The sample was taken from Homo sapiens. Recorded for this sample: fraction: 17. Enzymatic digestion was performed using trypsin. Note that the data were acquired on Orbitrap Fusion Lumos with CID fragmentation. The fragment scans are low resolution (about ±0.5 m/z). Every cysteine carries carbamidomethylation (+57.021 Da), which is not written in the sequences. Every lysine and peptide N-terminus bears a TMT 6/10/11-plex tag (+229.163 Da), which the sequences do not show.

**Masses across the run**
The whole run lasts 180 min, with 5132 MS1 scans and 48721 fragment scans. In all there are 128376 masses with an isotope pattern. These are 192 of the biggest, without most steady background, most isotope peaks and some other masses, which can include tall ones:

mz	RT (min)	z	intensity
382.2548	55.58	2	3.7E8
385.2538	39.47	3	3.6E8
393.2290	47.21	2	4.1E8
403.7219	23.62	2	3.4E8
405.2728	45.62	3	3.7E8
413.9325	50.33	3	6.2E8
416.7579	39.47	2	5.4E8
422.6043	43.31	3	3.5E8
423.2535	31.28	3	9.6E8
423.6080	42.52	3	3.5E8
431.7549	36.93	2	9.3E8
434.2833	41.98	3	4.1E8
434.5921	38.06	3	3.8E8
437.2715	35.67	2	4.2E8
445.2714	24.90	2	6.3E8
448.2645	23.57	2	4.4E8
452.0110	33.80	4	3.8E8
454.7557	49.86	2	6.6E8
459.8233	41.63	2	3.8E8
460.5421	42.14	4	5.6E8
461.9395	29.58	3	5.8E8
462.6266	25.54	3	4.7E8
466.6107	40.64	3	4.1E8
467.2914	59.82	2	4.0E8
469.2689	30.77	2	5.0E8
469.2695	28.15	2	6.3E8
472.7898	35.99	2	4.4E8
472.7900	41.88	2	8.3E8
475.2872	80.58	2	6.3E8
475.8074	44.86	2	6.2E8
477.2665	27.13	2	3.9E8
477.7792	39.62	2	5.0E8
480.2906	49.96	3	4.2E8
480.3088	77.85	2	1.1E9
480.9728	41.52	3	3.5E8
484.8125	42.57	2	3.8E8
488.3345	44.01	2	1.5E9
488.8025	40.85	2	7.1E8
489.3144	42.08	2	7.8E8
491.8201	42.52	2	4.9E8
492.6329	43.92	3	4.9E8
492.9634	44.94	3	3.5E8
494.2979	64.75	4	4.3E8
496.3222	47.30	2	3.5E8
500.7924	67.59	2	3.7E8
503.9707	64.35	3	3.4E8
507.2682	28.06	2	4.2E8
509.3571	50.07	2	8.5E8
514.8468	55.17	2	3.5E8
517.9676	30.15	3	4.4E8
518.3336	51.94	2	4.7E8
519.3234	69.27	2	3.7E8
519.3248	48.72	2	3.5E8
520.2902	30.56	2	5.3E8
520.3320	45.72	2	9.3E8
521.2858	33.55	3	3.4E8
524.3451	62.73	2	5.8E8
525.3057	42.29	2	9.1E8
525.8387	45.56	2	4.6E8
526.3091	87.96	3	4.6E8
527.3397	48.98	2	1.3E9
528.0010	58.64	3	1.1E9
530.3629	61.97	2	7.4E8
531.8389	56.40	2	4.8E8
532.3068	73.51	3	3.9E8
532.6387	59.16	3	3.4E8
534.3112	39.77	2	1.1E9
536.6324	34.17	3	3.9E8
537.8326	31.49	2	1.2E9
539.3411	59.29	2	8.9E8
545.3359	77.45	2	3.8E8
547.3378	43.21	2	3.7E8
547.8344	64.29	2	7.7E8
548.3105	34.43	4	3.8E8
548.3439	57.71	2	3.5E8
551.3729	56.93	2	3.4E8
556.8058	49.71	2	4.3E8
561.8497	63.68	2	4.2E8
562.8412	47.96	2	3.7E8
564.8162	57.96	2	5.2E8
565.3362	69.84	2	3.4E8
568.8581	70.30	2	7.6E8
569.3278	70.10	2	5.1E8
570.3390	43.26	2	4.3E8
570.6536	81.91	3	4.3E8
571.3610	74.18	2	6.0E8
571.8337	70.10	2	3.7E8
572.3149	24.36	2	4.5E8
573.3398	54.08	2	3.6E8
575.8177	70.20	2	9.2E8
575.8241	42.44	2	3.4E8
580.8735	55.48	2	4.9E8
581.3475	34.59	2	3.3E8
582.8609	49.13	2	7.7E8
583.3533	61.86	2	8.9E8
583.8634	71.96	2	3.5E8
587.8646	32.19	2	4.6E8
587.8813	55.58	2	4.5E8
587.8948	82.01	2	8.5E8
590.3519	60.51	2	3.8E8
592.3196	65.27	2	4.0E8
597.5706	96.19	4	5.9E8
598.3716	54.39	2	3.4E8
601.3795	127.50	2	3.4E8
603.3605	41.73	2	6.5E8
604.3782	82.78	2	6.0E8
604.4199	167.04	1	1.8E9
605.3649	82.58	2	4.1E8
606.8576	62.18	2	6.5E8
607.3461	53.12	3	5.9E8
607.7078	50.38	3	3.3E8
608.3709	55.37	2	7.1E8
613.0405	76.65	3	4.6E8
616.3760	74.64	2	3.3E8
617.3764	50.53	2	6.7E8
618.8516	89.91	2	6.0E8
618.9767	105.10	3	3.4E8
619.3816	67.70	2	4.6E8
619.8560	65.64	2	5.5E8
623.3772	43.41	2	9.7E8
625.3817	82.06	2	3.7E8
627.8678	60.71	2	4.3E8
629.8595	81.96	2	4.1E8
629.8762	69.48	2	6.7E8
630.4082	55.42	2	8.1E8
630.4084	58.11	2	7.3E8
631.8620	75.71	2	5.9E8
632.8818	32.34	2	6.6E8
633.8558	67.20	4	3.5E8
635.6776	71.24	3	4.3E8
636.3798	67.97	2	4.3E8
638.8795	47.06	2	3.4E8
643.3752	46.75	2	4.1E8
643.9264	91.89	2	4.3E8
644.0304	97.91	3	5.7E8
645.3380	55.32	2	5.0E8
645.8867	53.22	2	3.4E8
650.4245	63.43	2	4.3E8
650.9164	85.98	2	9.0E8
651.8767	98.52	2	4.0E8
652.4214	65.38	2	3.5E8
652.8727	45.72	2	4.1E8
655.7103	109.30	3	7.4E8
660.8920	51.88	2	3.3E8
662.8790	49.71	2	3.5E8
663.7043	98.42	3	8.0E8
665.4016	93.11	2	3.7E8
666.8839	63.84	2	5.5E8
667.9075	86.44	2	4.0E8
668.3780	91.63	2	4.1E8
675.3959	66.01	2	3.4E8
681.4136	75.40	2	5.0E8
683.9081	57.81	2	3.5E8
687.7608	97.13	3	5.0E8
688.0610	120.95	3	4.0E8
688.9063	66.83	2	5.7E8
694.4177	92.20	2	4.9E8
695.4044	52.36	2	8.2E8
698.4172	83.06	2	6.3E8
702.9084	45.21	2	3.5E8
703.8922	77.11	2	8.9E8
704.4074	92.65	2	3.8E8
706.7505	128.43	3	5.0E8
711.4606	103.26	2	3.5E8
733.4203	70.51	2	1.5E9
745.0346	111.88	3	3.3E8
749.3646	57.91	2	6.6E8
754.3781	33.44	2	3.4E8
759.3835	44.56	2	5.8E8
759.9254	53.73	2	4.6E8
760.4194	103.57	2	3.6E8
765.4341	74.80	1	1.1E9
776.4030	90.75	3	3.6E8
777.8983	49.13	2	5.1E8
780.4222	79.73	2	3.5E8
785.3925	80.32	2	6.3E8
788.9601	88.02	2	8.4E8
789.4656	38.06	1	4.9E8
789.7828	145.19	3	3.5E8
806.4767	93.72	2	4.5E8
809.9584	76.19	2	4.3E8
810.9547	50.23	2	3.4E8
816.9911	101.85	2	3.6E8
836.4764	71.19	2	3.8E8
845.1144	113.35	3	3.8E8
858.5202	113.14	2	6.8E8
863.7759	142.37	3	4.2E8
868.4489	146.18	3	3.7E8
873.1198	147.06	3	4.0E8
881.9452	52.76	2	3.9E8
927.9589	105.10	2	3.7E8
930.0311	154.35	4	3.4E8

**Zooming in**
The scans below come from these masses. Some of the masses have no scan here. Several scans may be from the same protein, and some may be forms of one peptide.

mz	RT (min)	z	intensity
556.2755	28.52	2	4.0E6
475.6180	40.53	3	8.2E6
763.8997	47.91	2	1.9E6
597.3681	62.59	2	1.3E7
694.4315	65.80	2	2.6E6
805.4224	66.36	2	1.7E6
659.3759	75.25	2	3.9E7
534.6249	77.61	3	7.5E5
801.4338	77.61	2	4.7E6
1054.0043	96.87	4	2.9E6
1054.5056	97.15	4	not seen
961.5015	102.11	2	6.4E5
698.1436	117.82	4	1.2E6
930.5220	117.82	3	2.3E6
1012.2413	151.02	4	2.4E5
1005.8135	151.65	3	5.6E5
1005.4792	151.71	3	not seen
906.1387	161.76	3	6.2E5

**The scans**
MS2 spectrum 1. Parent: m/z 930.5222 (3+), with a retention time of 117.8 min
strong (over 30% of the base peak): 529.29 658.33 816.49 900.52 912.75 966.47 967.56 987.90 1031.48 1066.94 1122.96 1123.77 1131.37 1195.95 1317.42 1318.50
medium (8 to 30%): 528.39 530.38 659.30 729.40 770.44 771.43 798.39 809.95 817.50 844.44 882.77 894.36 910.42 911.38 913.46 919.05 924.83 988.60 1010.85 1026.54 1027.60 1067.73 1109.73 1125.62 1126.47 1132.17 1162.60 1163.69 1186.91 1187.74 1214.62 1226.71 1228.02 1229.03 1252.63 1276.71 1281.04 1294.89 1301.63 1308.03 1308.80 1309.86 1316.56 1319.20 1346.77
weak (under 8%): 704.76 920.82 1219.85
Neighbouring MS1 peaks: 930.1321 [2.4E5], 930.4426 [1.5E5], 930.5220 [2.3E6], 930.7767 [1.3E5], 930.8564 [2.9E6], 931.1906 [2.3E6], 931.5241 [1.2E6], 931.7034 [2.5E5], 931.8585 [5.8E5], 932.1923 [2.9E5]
Annotated peaks: 529.29 b3, 530.38 b3 isotope, 658.33 b4, 659.30 b4 isotope, 704.76 b12-H2O++, 729.40 b5, 770.44 y6, 771.43 y6 isotope, 798.39 b6-H2O, 816.49 b6, 817.50 b6 isotope, 882.77 y16++, 912.75 b16++, 913.46 b7, 924.83 precursor-H2O+++, 966.47 y8, 987.90 y18++, 1010.85 b18++, 1026.54 b8, 1027.60 b8 isotope, 1031.48 y19++, 1066.94 y20++, 1122.96 b20++, 1125.62 b9, 1126.47 b9 isotope, 1131.37 y21++, 1162.60 y10-NH3 or b21-H2O++, 1195.95 y22++, 1226.71 b10, 1346.77 y12-NH3
Shortlist:
1) GLEEASPLVTSIALGRPVPQPLCR (confident)
Source protein: 3'-5' exoribonuclease HELZ2 (HELZ2, Q9BYK8)

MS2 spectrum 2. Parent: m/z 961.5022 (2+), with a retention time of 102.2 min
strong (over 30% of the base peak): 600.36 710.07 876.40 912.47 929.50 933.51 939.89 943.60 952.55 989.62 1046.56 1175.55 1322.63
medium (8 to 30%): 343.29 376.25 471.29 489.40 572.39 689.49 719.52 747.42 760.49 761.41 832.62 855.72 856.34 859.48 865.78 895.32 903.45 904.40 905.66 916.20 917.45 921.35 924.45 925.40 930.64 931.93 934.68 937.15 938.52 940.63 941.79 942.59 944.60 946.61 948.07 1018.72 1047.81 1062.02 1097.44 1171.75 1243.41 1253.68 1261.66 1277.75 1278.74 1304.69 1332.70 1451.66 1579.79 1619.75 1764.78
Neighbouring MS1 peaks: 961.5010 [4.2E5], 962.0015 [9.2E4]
Annotated peaks: 343.29 b1, 471.29 b2, 572.39 a3, 600.36 b3, 719.52 a4, 747.42 b4, 876.40 y8, 933.51 b5, 934.68 b5 isotope, 952.55 precursor-H2O++, 989.62 y9, 1046.56 b6, 1175.55 y10, 1261.66 b8, 1304.69 a9 or y11-H2O, 1322.63 y11, 1332.70 b9, 1451.66 y12, 1579.79 y13, 1619.75 b12
Shortlist:
1) LQEFWISQASAEQR (confident)
Source protein: Probable ATP-dependent RNA helicase DHX34 (DHX34, Q14147)

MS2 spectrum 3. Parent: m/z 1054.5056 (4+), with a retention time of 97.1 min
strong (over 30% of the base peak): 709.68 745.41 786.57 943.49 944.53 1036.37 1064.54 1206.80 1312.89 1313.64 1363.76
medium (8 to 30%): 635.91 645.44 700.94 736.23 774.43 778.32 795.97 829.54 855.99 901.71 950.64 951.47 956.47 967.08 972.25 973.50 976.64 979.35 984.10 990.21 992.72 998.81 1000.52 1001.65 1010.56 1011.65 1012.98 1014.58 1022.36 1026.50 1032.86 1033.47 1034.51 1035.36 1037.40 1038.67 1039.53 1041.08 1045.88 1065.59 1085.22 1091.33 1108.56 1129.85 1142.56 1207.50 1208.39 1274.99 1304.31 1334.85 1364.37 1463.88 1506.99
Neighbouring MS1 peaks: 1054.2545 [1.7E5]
Annotated peaks: 645.44 b9++, 709.68 b10++, 745.41 b11++, 795.97 b12++, 829.54 y5, 855.99 y12++, 943.49 y6, 950.64 b6, 1206.80 y20++, 1312.89 y22++, 1506.99 y26++
Shortlist:
1) IESYLN[Deamidated]DHSEATPDSNGSALGDRFEGYDNPENLK via the M+1 peak (unlikely)
2) IESYLNDHSEATPDSNGSALGDRFEGYDNPENLK via the M+2 peak (unlikely)
Source protein: Protein FAM83B (FAM83B, Q5T0W9), if the peptide is right

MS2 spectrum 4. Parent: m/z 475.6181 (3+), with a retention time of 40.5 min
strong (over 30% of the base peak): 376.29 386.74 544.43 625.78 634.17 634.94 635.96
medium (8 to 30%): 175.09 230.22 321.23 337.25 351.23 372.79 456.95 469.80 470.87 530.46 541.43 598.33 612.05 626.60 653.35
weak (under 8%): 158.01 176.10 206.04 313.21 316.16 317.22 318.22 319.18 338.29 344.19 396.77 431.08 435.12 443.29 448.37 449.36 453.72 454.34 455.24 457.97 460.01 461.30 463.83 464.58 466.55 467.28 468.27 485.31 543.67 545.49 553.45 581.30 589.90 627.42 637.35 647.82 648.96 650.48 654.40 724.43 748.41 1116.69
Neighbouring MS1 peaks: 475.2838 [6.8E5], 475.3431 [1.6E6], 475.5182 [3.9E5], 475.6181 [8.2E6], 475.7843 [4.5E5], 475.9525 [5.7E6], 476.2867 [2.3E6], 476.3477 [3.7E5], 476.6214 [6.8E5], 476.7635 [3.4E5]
Annotated peaks: 158.01 y1-NH3, 175.09 y1, 321.23 y2-NH3, 344.19 b1, 351.23 b2++, 386.74 b3++, 467.28 y3-H2O, 469.80 precursor-H2O+++, 470.87 b5++, 541.43 y7++, 544.43 b6++, 625.78 b7++, 653.35 y5, 654.40 y5 isotope, 724.43 y6
Shortlist:
1) NKAPAFYR (confident)
Source protein: Protein FAM83B (FAM83B, Q5T0W9)

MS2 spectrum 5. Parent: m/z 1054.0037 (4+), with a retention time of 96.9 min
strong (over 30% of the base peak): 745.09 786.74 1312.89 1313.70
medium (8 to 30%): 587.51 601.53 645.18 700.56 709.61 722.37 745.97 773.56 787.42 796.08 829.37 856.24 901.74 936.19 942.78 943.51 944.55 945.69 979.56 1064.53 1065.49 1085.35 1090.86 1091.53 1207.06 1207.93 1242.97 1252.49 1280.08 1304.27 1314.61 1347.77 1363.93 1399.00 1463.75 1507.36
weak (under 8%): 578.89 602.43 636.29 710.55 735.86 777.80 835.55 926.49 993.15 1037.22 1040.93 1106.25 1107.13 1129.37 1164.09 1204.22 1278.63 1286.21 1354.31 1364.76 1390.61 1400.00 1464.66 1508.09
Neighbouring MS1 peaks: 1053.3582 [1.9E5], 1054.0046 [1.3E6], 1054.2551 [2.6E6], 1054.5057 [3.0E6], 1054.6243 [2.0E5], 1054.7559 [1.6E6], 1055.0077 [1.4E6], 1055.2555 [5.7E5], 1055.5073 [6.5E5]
Annotated peaks: 601.53 b8++, 645.18 b9++, 709.61 b10++, 722.37 b4, 745.09 b11++, 829.37 y5, 835.55 b5, 901.74 b14++, 926.49 y6-NH3, 943.51 y6, 1064.53 b7, 1065.49 b7 isotope, 1106.25 y18++, 1207.06 y20++, 1252.49 b22++, 1278.63 y9, 1280.08 b33+++, 1312.89 y22++, 1354.31 y23-H2O++, 1399.00 y24++
Shortlist:
1) IESYLNDHSEATPDSNGSALGDRFEGYDNPENLK (confident)
Source protein: Protein FAM83B (FAM83B, Q5T0W9)

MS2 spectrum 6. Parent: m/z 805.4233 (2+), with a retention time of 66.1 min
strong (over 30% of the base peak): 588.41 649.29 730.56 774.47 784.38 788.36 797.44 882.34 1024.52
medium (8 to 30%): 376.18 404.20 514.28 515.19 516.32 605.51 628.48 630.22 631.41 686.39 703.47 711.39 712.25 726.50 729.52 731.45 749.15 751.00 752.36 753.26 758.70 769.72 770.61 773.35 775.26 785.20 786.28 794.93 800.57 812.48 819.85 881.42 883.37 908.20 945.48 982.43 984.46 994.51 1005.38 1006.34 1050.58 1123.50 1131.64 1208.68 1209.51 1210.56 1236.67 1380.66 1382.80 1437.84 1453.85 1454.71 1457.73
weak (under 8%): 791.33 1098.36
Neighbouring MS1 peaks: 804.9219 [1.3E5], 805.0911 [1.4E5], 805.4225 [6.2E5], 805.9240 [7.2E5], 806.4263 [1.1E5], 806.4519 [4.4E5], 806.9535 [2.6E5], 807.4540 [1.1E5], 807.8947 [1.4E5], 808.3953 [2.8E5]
Annotated peaks: 404.20 y4, 515.19 b3, 628.48 b4, 711.39 b5-H2O, 712.25 b5-H2O isotope, 729.52 b5, 784.38 y8, 785.20 y8 isotope, 881.42 y9, 982.43 y10, 994.51 b8, 1208.68 y12, 1209.51 y12 isotope
Shortlist:
1) GDLLTPPAPDGDGR (probable)
Source protein: 3'-5' exoribonuclease HELZ2 (HELZ2, Q9BYK8)

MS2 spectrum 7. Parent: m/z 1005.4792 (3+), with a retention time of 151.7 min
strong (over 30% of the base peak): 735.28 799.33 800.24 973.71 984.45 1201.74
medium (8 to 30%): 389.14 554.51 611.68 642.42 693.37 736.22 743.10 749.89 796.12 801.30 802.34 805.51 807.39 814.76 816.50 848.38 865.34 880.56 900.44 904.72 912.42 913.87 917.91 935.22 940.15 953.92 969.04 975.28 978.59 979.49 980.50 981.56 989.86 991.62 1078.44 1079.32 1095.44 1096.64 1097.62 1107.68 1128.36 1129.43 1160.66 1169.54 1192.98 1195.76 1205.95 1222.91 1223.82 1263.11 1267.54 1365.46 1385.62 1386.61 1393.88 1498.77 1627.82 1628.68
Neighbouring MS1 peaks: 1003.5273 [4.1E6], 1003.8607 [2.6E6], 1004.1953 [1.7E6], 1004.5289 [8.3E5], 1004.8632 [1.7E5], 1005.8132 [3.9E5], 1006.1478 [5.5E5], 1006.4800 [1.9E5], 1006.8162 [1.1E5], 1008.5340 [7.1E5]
Annotated peaks: 749.89 y12-H2O++ or b10++, 799.33 y6, 800.24 y6 isotope, 805.51 b11-H2O++, 880.56 b5, 912.42 y7, 979.49 b6, 980.50 b6 isotope, 1107.68 b7, 1128.36 y9, 1129.43 y9 isotope, 1385.62 b9, 1498.77 b10, 1627.82 b11, 1628.68 b11 isotope
Shortlist:
1) LLTCYVQDYLECVESLPHDM[Oxidation]QR (probable)
Source protein: Inhibitor of growth protein 2 (ING2, Q9H160)

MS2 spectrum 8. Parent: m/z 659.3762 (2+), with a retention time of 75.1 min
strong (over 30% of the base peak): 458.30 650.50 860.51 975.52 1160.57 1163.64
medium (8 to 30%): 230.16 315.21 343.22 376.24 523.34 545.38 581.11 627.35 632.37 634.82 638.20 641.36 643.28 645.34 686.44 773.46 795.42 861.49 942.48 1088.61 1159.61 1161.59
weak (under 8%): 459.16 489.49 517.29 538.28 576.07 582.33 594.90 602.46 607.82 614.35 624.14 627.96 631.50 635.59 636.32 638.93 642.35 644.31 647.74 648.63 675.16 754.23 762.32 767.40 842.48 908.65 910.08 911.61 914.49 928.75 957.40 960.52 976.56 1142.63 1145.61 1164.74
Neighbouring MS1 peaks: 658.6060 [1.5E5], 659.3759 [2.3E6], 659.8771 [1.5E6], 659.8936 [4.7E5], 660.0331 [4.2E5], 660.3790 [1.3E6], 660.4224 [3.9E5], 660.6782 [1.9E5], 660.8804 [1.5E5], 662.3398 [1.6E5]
Annotated peaks: 315.21 a1, 343.22 b1, 376.24 y1, 458.30 b2, 459.16 b2 isotope, 517.29 a3, 523.34 y2, 545.38 b3, 614.35 b4-H2O, 632.37 b4, 650.50 precursor-H2O++, 686.44 y3, 767.40 a5, 773.46 y4, 795.42 b5, 842.48 y5-H2O, 860.51 y5, 861.49 y5 isotope, 914.49 a6, 942.48 b6, 975.52 y6, 976.56 y6 isotope
Shortlist:
1) LDSSYFK (confident)
Source protein: Protein FAM83B (FAM83B, Q5T0W9)

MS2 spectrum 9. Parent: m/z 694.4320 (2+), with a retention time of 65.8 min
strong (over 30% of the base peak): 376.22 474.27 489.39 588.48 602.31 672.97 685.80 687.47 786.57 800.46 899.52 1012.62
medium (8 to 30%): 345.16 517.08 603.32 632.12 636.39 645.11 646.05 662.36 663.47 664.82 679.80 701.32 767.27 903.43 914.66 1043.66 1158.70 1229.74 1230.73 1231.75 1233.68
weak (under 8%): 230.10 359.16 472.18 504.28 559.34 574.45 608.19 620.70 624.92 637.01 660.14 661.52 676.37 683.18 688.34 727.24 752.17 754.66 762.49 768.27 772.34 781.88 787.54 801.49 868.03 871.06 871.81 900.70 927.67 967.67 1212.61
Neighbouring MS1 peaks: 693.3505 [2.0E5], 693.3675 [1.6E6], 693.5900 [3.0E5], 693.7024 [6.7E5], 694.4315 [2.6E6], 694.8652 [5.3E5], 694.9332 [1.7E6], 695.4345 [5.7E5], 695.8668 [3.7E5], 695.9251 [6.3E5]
Annotated peaks: 345.16 b1, 359.16 y1-NH3, 376.22 y1, 474.27 b2, 489.39 y2, 574.45 a3, 588.48 y3, 602.31 b3, 603.32 b3 isotope, 685.80 precursor-H2O++, 687.47 y4, 688.34 y4 isotope, 701.32 b4, 786.57 y5, 787.54 y5 isotope, 800.46 b5, 801.49 b5 isotope, 899.52 b6, 900.70 b6 isotope, 914.66 y6, 1012.62 b7, 1043.66 y7
Shortlist:
1) DEQVVVIK (confident)
Source protein: Aprataxin (APTX, Q7Z2E3)

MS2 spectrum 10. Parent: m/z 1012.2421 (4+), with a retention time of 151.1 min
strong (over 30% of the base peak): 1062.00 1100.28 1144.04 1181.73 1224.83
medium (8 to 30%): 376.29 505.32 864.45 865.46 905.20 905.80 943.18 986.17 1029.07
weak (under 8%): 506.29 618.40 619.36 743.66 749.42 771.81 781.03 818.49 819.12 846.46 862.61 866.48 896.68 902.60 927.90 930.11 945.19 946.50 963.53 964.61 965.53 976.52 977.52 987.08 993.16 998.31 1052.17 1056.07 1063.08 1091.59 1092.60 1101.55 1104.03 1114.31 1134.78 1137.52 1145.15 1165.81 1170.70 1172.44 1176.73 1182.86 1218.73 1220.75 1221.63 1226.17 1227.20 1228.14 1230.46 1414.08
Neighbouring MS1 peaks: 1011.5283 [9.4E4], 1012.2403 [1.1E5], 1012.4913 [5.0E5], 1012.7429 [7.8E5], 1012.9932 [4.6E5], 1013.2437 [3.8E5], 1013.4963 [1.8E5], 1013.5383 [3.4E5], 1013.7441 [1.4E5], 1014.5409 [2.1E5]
Annotated peaks: 376.29 y1, 505.32 y2, 506.29 y2 isotope, 618.40 y3, 619.36 y3 isotope, 749.42 y4, 846.46 y5-H2O, 864.45 y5, 865.46 y5 isotope, 905.20 b21+++, 943.18 b22+++, 963.53 y6, 964.61 y6 isotope, 976.52 b15++, 1091.59 y7, 1100.28 b26+++, 1170.70 b18++, 1220.75 y8, 1227.20 b19++
Shortlist:
1) EIVPYNM[Oxidation]AHNAEHEACDLLMEIEQVDMLEK (confident)
Source protein: 26S proteasome non-ATPase regulatory subunit 2 (PSMD2, Q13200)

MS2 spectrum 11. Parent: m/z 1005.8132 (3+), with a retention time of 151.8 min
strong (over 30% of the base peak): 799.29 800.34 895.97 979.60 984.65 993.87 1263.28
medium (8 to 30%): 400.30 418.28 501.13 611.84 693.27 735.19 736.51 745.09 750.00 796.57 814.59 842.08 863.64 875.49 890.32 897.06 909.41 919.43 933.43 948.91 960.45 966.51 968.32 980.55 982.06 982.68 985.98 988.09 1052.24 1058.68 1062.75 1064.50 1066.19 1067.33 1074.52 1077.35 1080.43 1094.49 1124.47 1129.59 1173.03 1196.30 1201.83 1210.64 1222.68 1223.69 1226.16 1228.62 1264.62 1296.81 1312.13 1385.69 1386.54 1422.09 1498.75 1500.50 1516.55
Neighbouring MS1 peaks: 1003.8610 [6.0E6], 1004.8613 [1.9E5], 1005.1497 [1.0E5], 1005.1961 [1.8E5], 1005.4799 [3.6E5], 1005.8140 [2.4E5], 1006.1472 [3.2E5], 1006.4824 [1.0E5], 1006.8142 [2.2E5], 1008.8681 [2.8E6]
Annotated peaks: 400.30 y6++, 750.00 y12-H2O++ or b10++, 799.29 y6, 800.34 y6 isotope, 814.59 b11++, 979.60 b6, 980.55 b6 isotope, 1052.24 b15++, 1210.64 y10-NH3, 1222.68 b8, 1385.69 b9, 1498.75 b10, 1516.55 y12
Shortlist:
1) LLTCYVQDYLECVESLPHDM[Oxidation]QR via the M+1 peak (possible)
Source protein: Inhibitor of growth protein 2 (ING2, Q9H160), if the peptide is right

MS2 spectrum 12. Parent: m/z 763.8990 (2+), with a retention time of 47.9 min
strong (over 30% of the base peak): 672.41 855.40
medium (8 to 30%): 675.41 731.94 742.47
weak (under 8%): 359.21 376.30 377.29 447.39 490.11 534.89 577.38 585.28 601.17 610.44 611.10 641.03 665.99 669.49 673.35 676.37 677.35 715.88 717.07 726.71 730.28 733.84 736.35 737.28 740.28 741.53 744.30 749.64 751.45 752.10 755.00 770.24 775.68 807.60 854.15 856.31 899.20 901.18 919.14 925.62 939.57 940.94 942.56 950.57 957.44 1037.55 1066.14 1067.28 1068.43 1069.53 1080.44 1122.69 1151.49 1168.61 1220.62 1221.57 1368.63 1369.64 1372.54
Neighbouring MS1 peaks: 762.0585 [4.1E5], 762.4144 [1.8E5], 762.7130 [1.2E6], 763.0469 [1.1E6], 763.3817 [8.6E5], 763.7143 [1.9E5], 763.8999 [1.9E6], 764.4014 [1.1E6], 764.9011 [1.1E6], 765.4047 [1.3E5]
Annotated peaks: 359.21 b1, 376.30 y1, 447.39 y2, 577.38 b3, 672.41 y4, 673.35 y4 isotope, 740.28 b4, 755.00 precursor-H2O++, 855.40 b5, 856.31 b5 isotope, 1037.55 y7, 1080.44 b7, 1151.49 b8, 1168.61 y8
Shortlist:
1) EMSYDPQAK (confident)
Source protein: Probable ATP-dependent RNA helicase DHX34 (DHX34, Q14147)

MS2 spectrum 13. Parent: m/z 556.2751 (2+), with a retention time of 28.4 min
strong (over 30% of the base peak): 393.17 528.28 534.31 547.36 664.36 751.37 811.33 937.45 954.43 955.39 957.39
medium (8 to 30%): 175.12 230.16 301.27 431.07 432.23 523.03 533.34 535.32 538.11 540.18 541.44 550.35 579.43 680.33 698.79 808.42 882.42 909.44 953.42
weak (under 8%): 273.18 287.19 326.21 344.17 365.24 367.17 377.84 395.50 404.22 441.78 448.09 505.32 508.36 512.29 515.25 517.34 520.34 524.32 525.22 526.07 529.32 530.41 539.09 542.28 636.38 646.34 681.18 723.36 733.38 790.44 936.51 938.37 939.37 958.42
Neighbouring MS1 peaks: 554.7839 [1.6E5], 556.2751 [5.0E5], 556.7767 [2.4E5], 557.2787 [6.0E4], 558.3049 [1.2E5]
Annotated peaks: 175.12 y1, 273.18 a1, 287.19 y2-NH3, 301.27 b1, 344.17 y3-NH3, 404.22 a2, 432.23 b2, 505.32 a3, 515.25 b3-H2O, 533.34 b3, 547.36 precursor-H2O++, 579.43 y5, 636.38 a4, 646.34 b4-H2O, 664.36 b4, 680.33 y6, 681.18 y6 isotope, 723.36 a5, 733.38 b5-H2O, 751.37 b5, 790.44 b6-H2O, 808.42 b6, 811.33 y7, 909.44 a7, 937.45 b7, 938.37 b7 isotope
Shortlist:
1) AMTMSGER (confident)
Source protein: 26S proteasome non-ATPase regulatory subunit 2 (PSMD2, Q13200)

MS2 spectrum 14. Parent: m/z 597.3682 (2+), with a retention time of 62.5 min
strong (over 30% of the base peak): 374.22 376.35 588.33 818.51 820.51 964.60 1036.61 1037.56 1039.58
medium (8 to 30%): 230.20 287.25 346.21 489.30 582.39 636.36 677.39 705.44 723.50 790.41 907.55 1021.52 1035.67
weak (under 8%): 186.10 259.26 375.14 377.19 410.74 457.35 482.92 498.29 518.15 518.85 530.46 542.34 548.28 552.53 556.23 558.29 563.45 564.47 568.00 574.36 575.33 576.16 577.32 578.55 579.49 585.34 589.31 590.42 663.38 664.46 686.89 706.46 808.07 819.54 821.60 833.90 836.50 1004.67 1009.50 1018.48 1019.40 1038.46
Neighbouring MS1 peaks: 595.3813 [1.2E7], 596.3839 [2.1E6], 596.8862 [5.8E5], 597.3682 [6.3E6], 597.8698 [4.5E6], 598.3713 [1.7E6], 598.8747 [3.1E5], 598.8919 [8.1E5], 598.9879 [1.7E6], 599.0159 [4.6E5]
Annotated peaks: 259.26 a1, 287.25 b1, 346.21 a2, 374.22 b2, 375.14 b2 isotope, 376.35 y1, 377.19 y1 isotope, 410.74 y5++, 489.30 y2, 558.29 b4, 588.33 precursor-H2O++, 636.36 y3, 677.39 a5, 705.44 b5, 723.50 y4, 790.41 a6, 818.51 b6, 819.54 b6 isotope, 820.51 y5, 821.60 y5 isotope, 907.55 y6
Shortlist:
1) GSPSFLK (confident)
Source protein: Protein FAM83B (FAM83B, Q5T0W9)

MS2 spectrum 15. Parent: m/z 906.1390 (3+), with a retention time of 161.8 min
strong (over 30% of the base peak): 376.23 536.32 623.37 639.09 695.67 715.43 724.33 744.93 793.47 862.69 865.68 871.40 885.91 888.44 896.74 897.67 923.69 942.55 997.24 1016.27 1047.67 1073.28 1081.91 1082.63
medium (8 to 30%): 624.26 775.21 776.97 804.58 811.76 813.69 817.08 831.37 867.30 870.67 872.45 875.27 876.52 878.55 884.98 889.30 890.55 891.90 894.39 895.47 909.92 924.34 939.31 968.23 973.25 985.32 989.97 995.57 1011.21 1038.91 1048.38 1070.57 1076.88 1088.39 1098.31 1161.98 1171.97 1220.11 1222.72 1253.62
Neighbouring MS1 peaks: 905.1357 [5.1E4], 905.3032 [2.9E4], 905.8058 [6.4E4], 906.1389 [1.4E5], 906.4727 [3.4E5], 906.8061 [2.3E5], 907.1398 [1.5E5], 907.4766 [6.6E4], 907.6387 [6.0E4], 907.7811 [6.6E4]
Annotated peaks: 376.23 y1, 536.32 y2, 623.37 y3, 624.26 y3 isotope, 639.09 b9++, 695.67 b10++, 724.33 y4, 744.93 b11++, 871.40 y5, 872.45 y5 isotope, 923.69 b14++, 997.24 b15++, 1047.67 b16++, 1161.98 b18-H2O++
Shortlist:
1) LALM[Oxidation]LNDMELVEDIFTSCK (possible)
2) LALMLNDM[Oxidation]ELVEDIFTSCK (unlikely)
Source protein: 26S proteasome non-ATPase regulatory subunit 2 (PSMD2, Q13200)

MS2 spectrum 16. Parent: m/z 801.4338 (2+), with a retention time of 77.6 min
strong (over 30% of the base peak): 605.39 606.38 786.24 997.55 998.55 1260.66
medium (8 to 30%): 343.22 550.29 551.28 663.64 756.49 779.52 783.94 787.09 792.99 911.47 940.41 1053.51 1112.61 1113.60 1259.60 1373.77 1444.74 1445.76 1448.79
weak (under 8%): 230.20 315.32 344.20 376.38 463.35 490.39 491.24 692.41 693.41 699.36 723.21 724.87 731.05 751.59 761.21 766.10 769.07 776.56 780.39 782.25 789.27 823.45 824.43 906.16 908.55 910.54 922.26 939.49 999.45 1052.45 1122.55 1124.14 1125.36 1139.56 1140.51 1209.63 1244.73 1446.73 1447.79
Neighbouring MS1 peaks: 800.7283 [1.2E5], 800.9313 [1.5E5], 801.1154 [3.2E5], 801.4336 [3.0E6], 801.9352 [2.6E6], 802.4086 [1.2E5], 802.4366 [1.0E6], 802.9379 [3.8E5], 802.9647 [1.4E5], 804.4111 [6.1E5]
Annotated peaks: 315.32 a1, 343.22 b1, 376.38 y1, 463.35 y2, 490.39 b2, 550.29 y3, 605.39 b3, 663.64 y4, 692.41 b4, 779.52 b5, 823.45 y5, 824.43 y5 isotope, 910.54 y6, 911.47 a6, 939.49 b6, 997.55 y7, 1052.45 b7, 1112.61 y8, 1139.56 b8, 1259.60 y9
Shortlist:
1) IFDSSCISSK (confident)
Source protein: WD repeat-containing protein 76 (WDR76, Q9H967)

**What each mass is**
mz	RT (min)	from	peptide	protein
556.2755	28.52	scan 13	AMTMSGER	PSMD2
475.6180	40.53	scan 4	NKAPAFYR	FAM83B
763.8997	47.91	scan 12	EMSYDPQAK	DHX34
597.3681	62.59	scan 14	GSPSFLK	FAM83B
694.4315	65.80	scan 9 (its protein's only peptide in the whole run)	DEQVVVIK	APTX (rests on one peptide)
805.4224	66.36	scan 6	GDLLTPPAPDGDGR	HELZ2
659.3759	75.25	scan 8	LDSSYFK	FAM83B
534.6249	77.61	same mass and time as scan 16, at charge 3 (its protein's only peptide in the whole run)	IFDSSCISSK	WDR76 (rests on one peptide)
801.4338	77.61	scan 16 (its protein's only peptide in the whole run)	IFDSSCISSK	WDR76 (rests on one peptide)
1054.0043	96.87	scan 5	IESYLNDHSEATPDSNGSALGDRFEGYDNPENLK	FAM83B
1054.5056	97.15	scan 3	IESYLN[Deamidated]DHSEATPDSNGSALGDRFEGYDNPENLK via the M+1 peak (only a guess)	FAM83B, if the peptide is right
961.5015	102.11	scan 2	LQEFWISQASAEQR	DHX34
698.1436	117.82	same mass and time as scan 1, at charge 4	GLEEASPLVTSIALGRPVPQPLCR	HELZ2
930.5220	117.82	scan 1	GLEEASPLVTSIALGRPVPQPLCR	HELZ2
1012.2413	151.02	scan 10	EIVPYNM[Oxidation]AHNAEHEACDLLMEIEQVDMLEK	PSMD2
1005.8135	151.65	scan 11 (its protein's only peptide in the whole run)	LLTCYVQDYLECVESLPHDM[Oxidation]QR via the M+1 peak (uncertain)	ING2, if the peptide is right (rests on one peptide)
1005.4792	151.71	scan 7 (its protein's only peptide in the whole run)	LLTCYVQDYLECVESLPHDM[Oxidation]QR	ING2 (rests on one peptide)
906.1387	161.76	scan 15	LALM[Oxidation]LNDMELVEDIFTSCK (site uncertain)	PSMD2

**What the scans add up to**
- Scans 1 and 6: 2 peptides of 3'-5' exoribonuclease HELZ2 (HELZ2, Q9BYK8). These scans cover residues 262-275 and 2356-2379 of its 2896 residues.
- Scans 2 and 12: 2 peptides of Probable ATP-dependent RNA helicase DHX34 (DHX34, Q14147). These scans cover residues 463-471 and 475-488 of its 1143 residues.
- Scans 4, 5, 8 and 14: 4 peptides of Protein FAM83B (FAM83B, Q5T0W9). These scans cover residues 332-338, 497-530, 763-769 and 792-799 of its 1011 residues. Scan 3 may belong here too.
- Scans 10, 13 and 15: 3 peptides of 26S proteasome non-ATPase regulatory subunit 2 (PSMD2, Q13200). These scans cover residues 130-137, 190-219 and 268-286 of its 908 residues.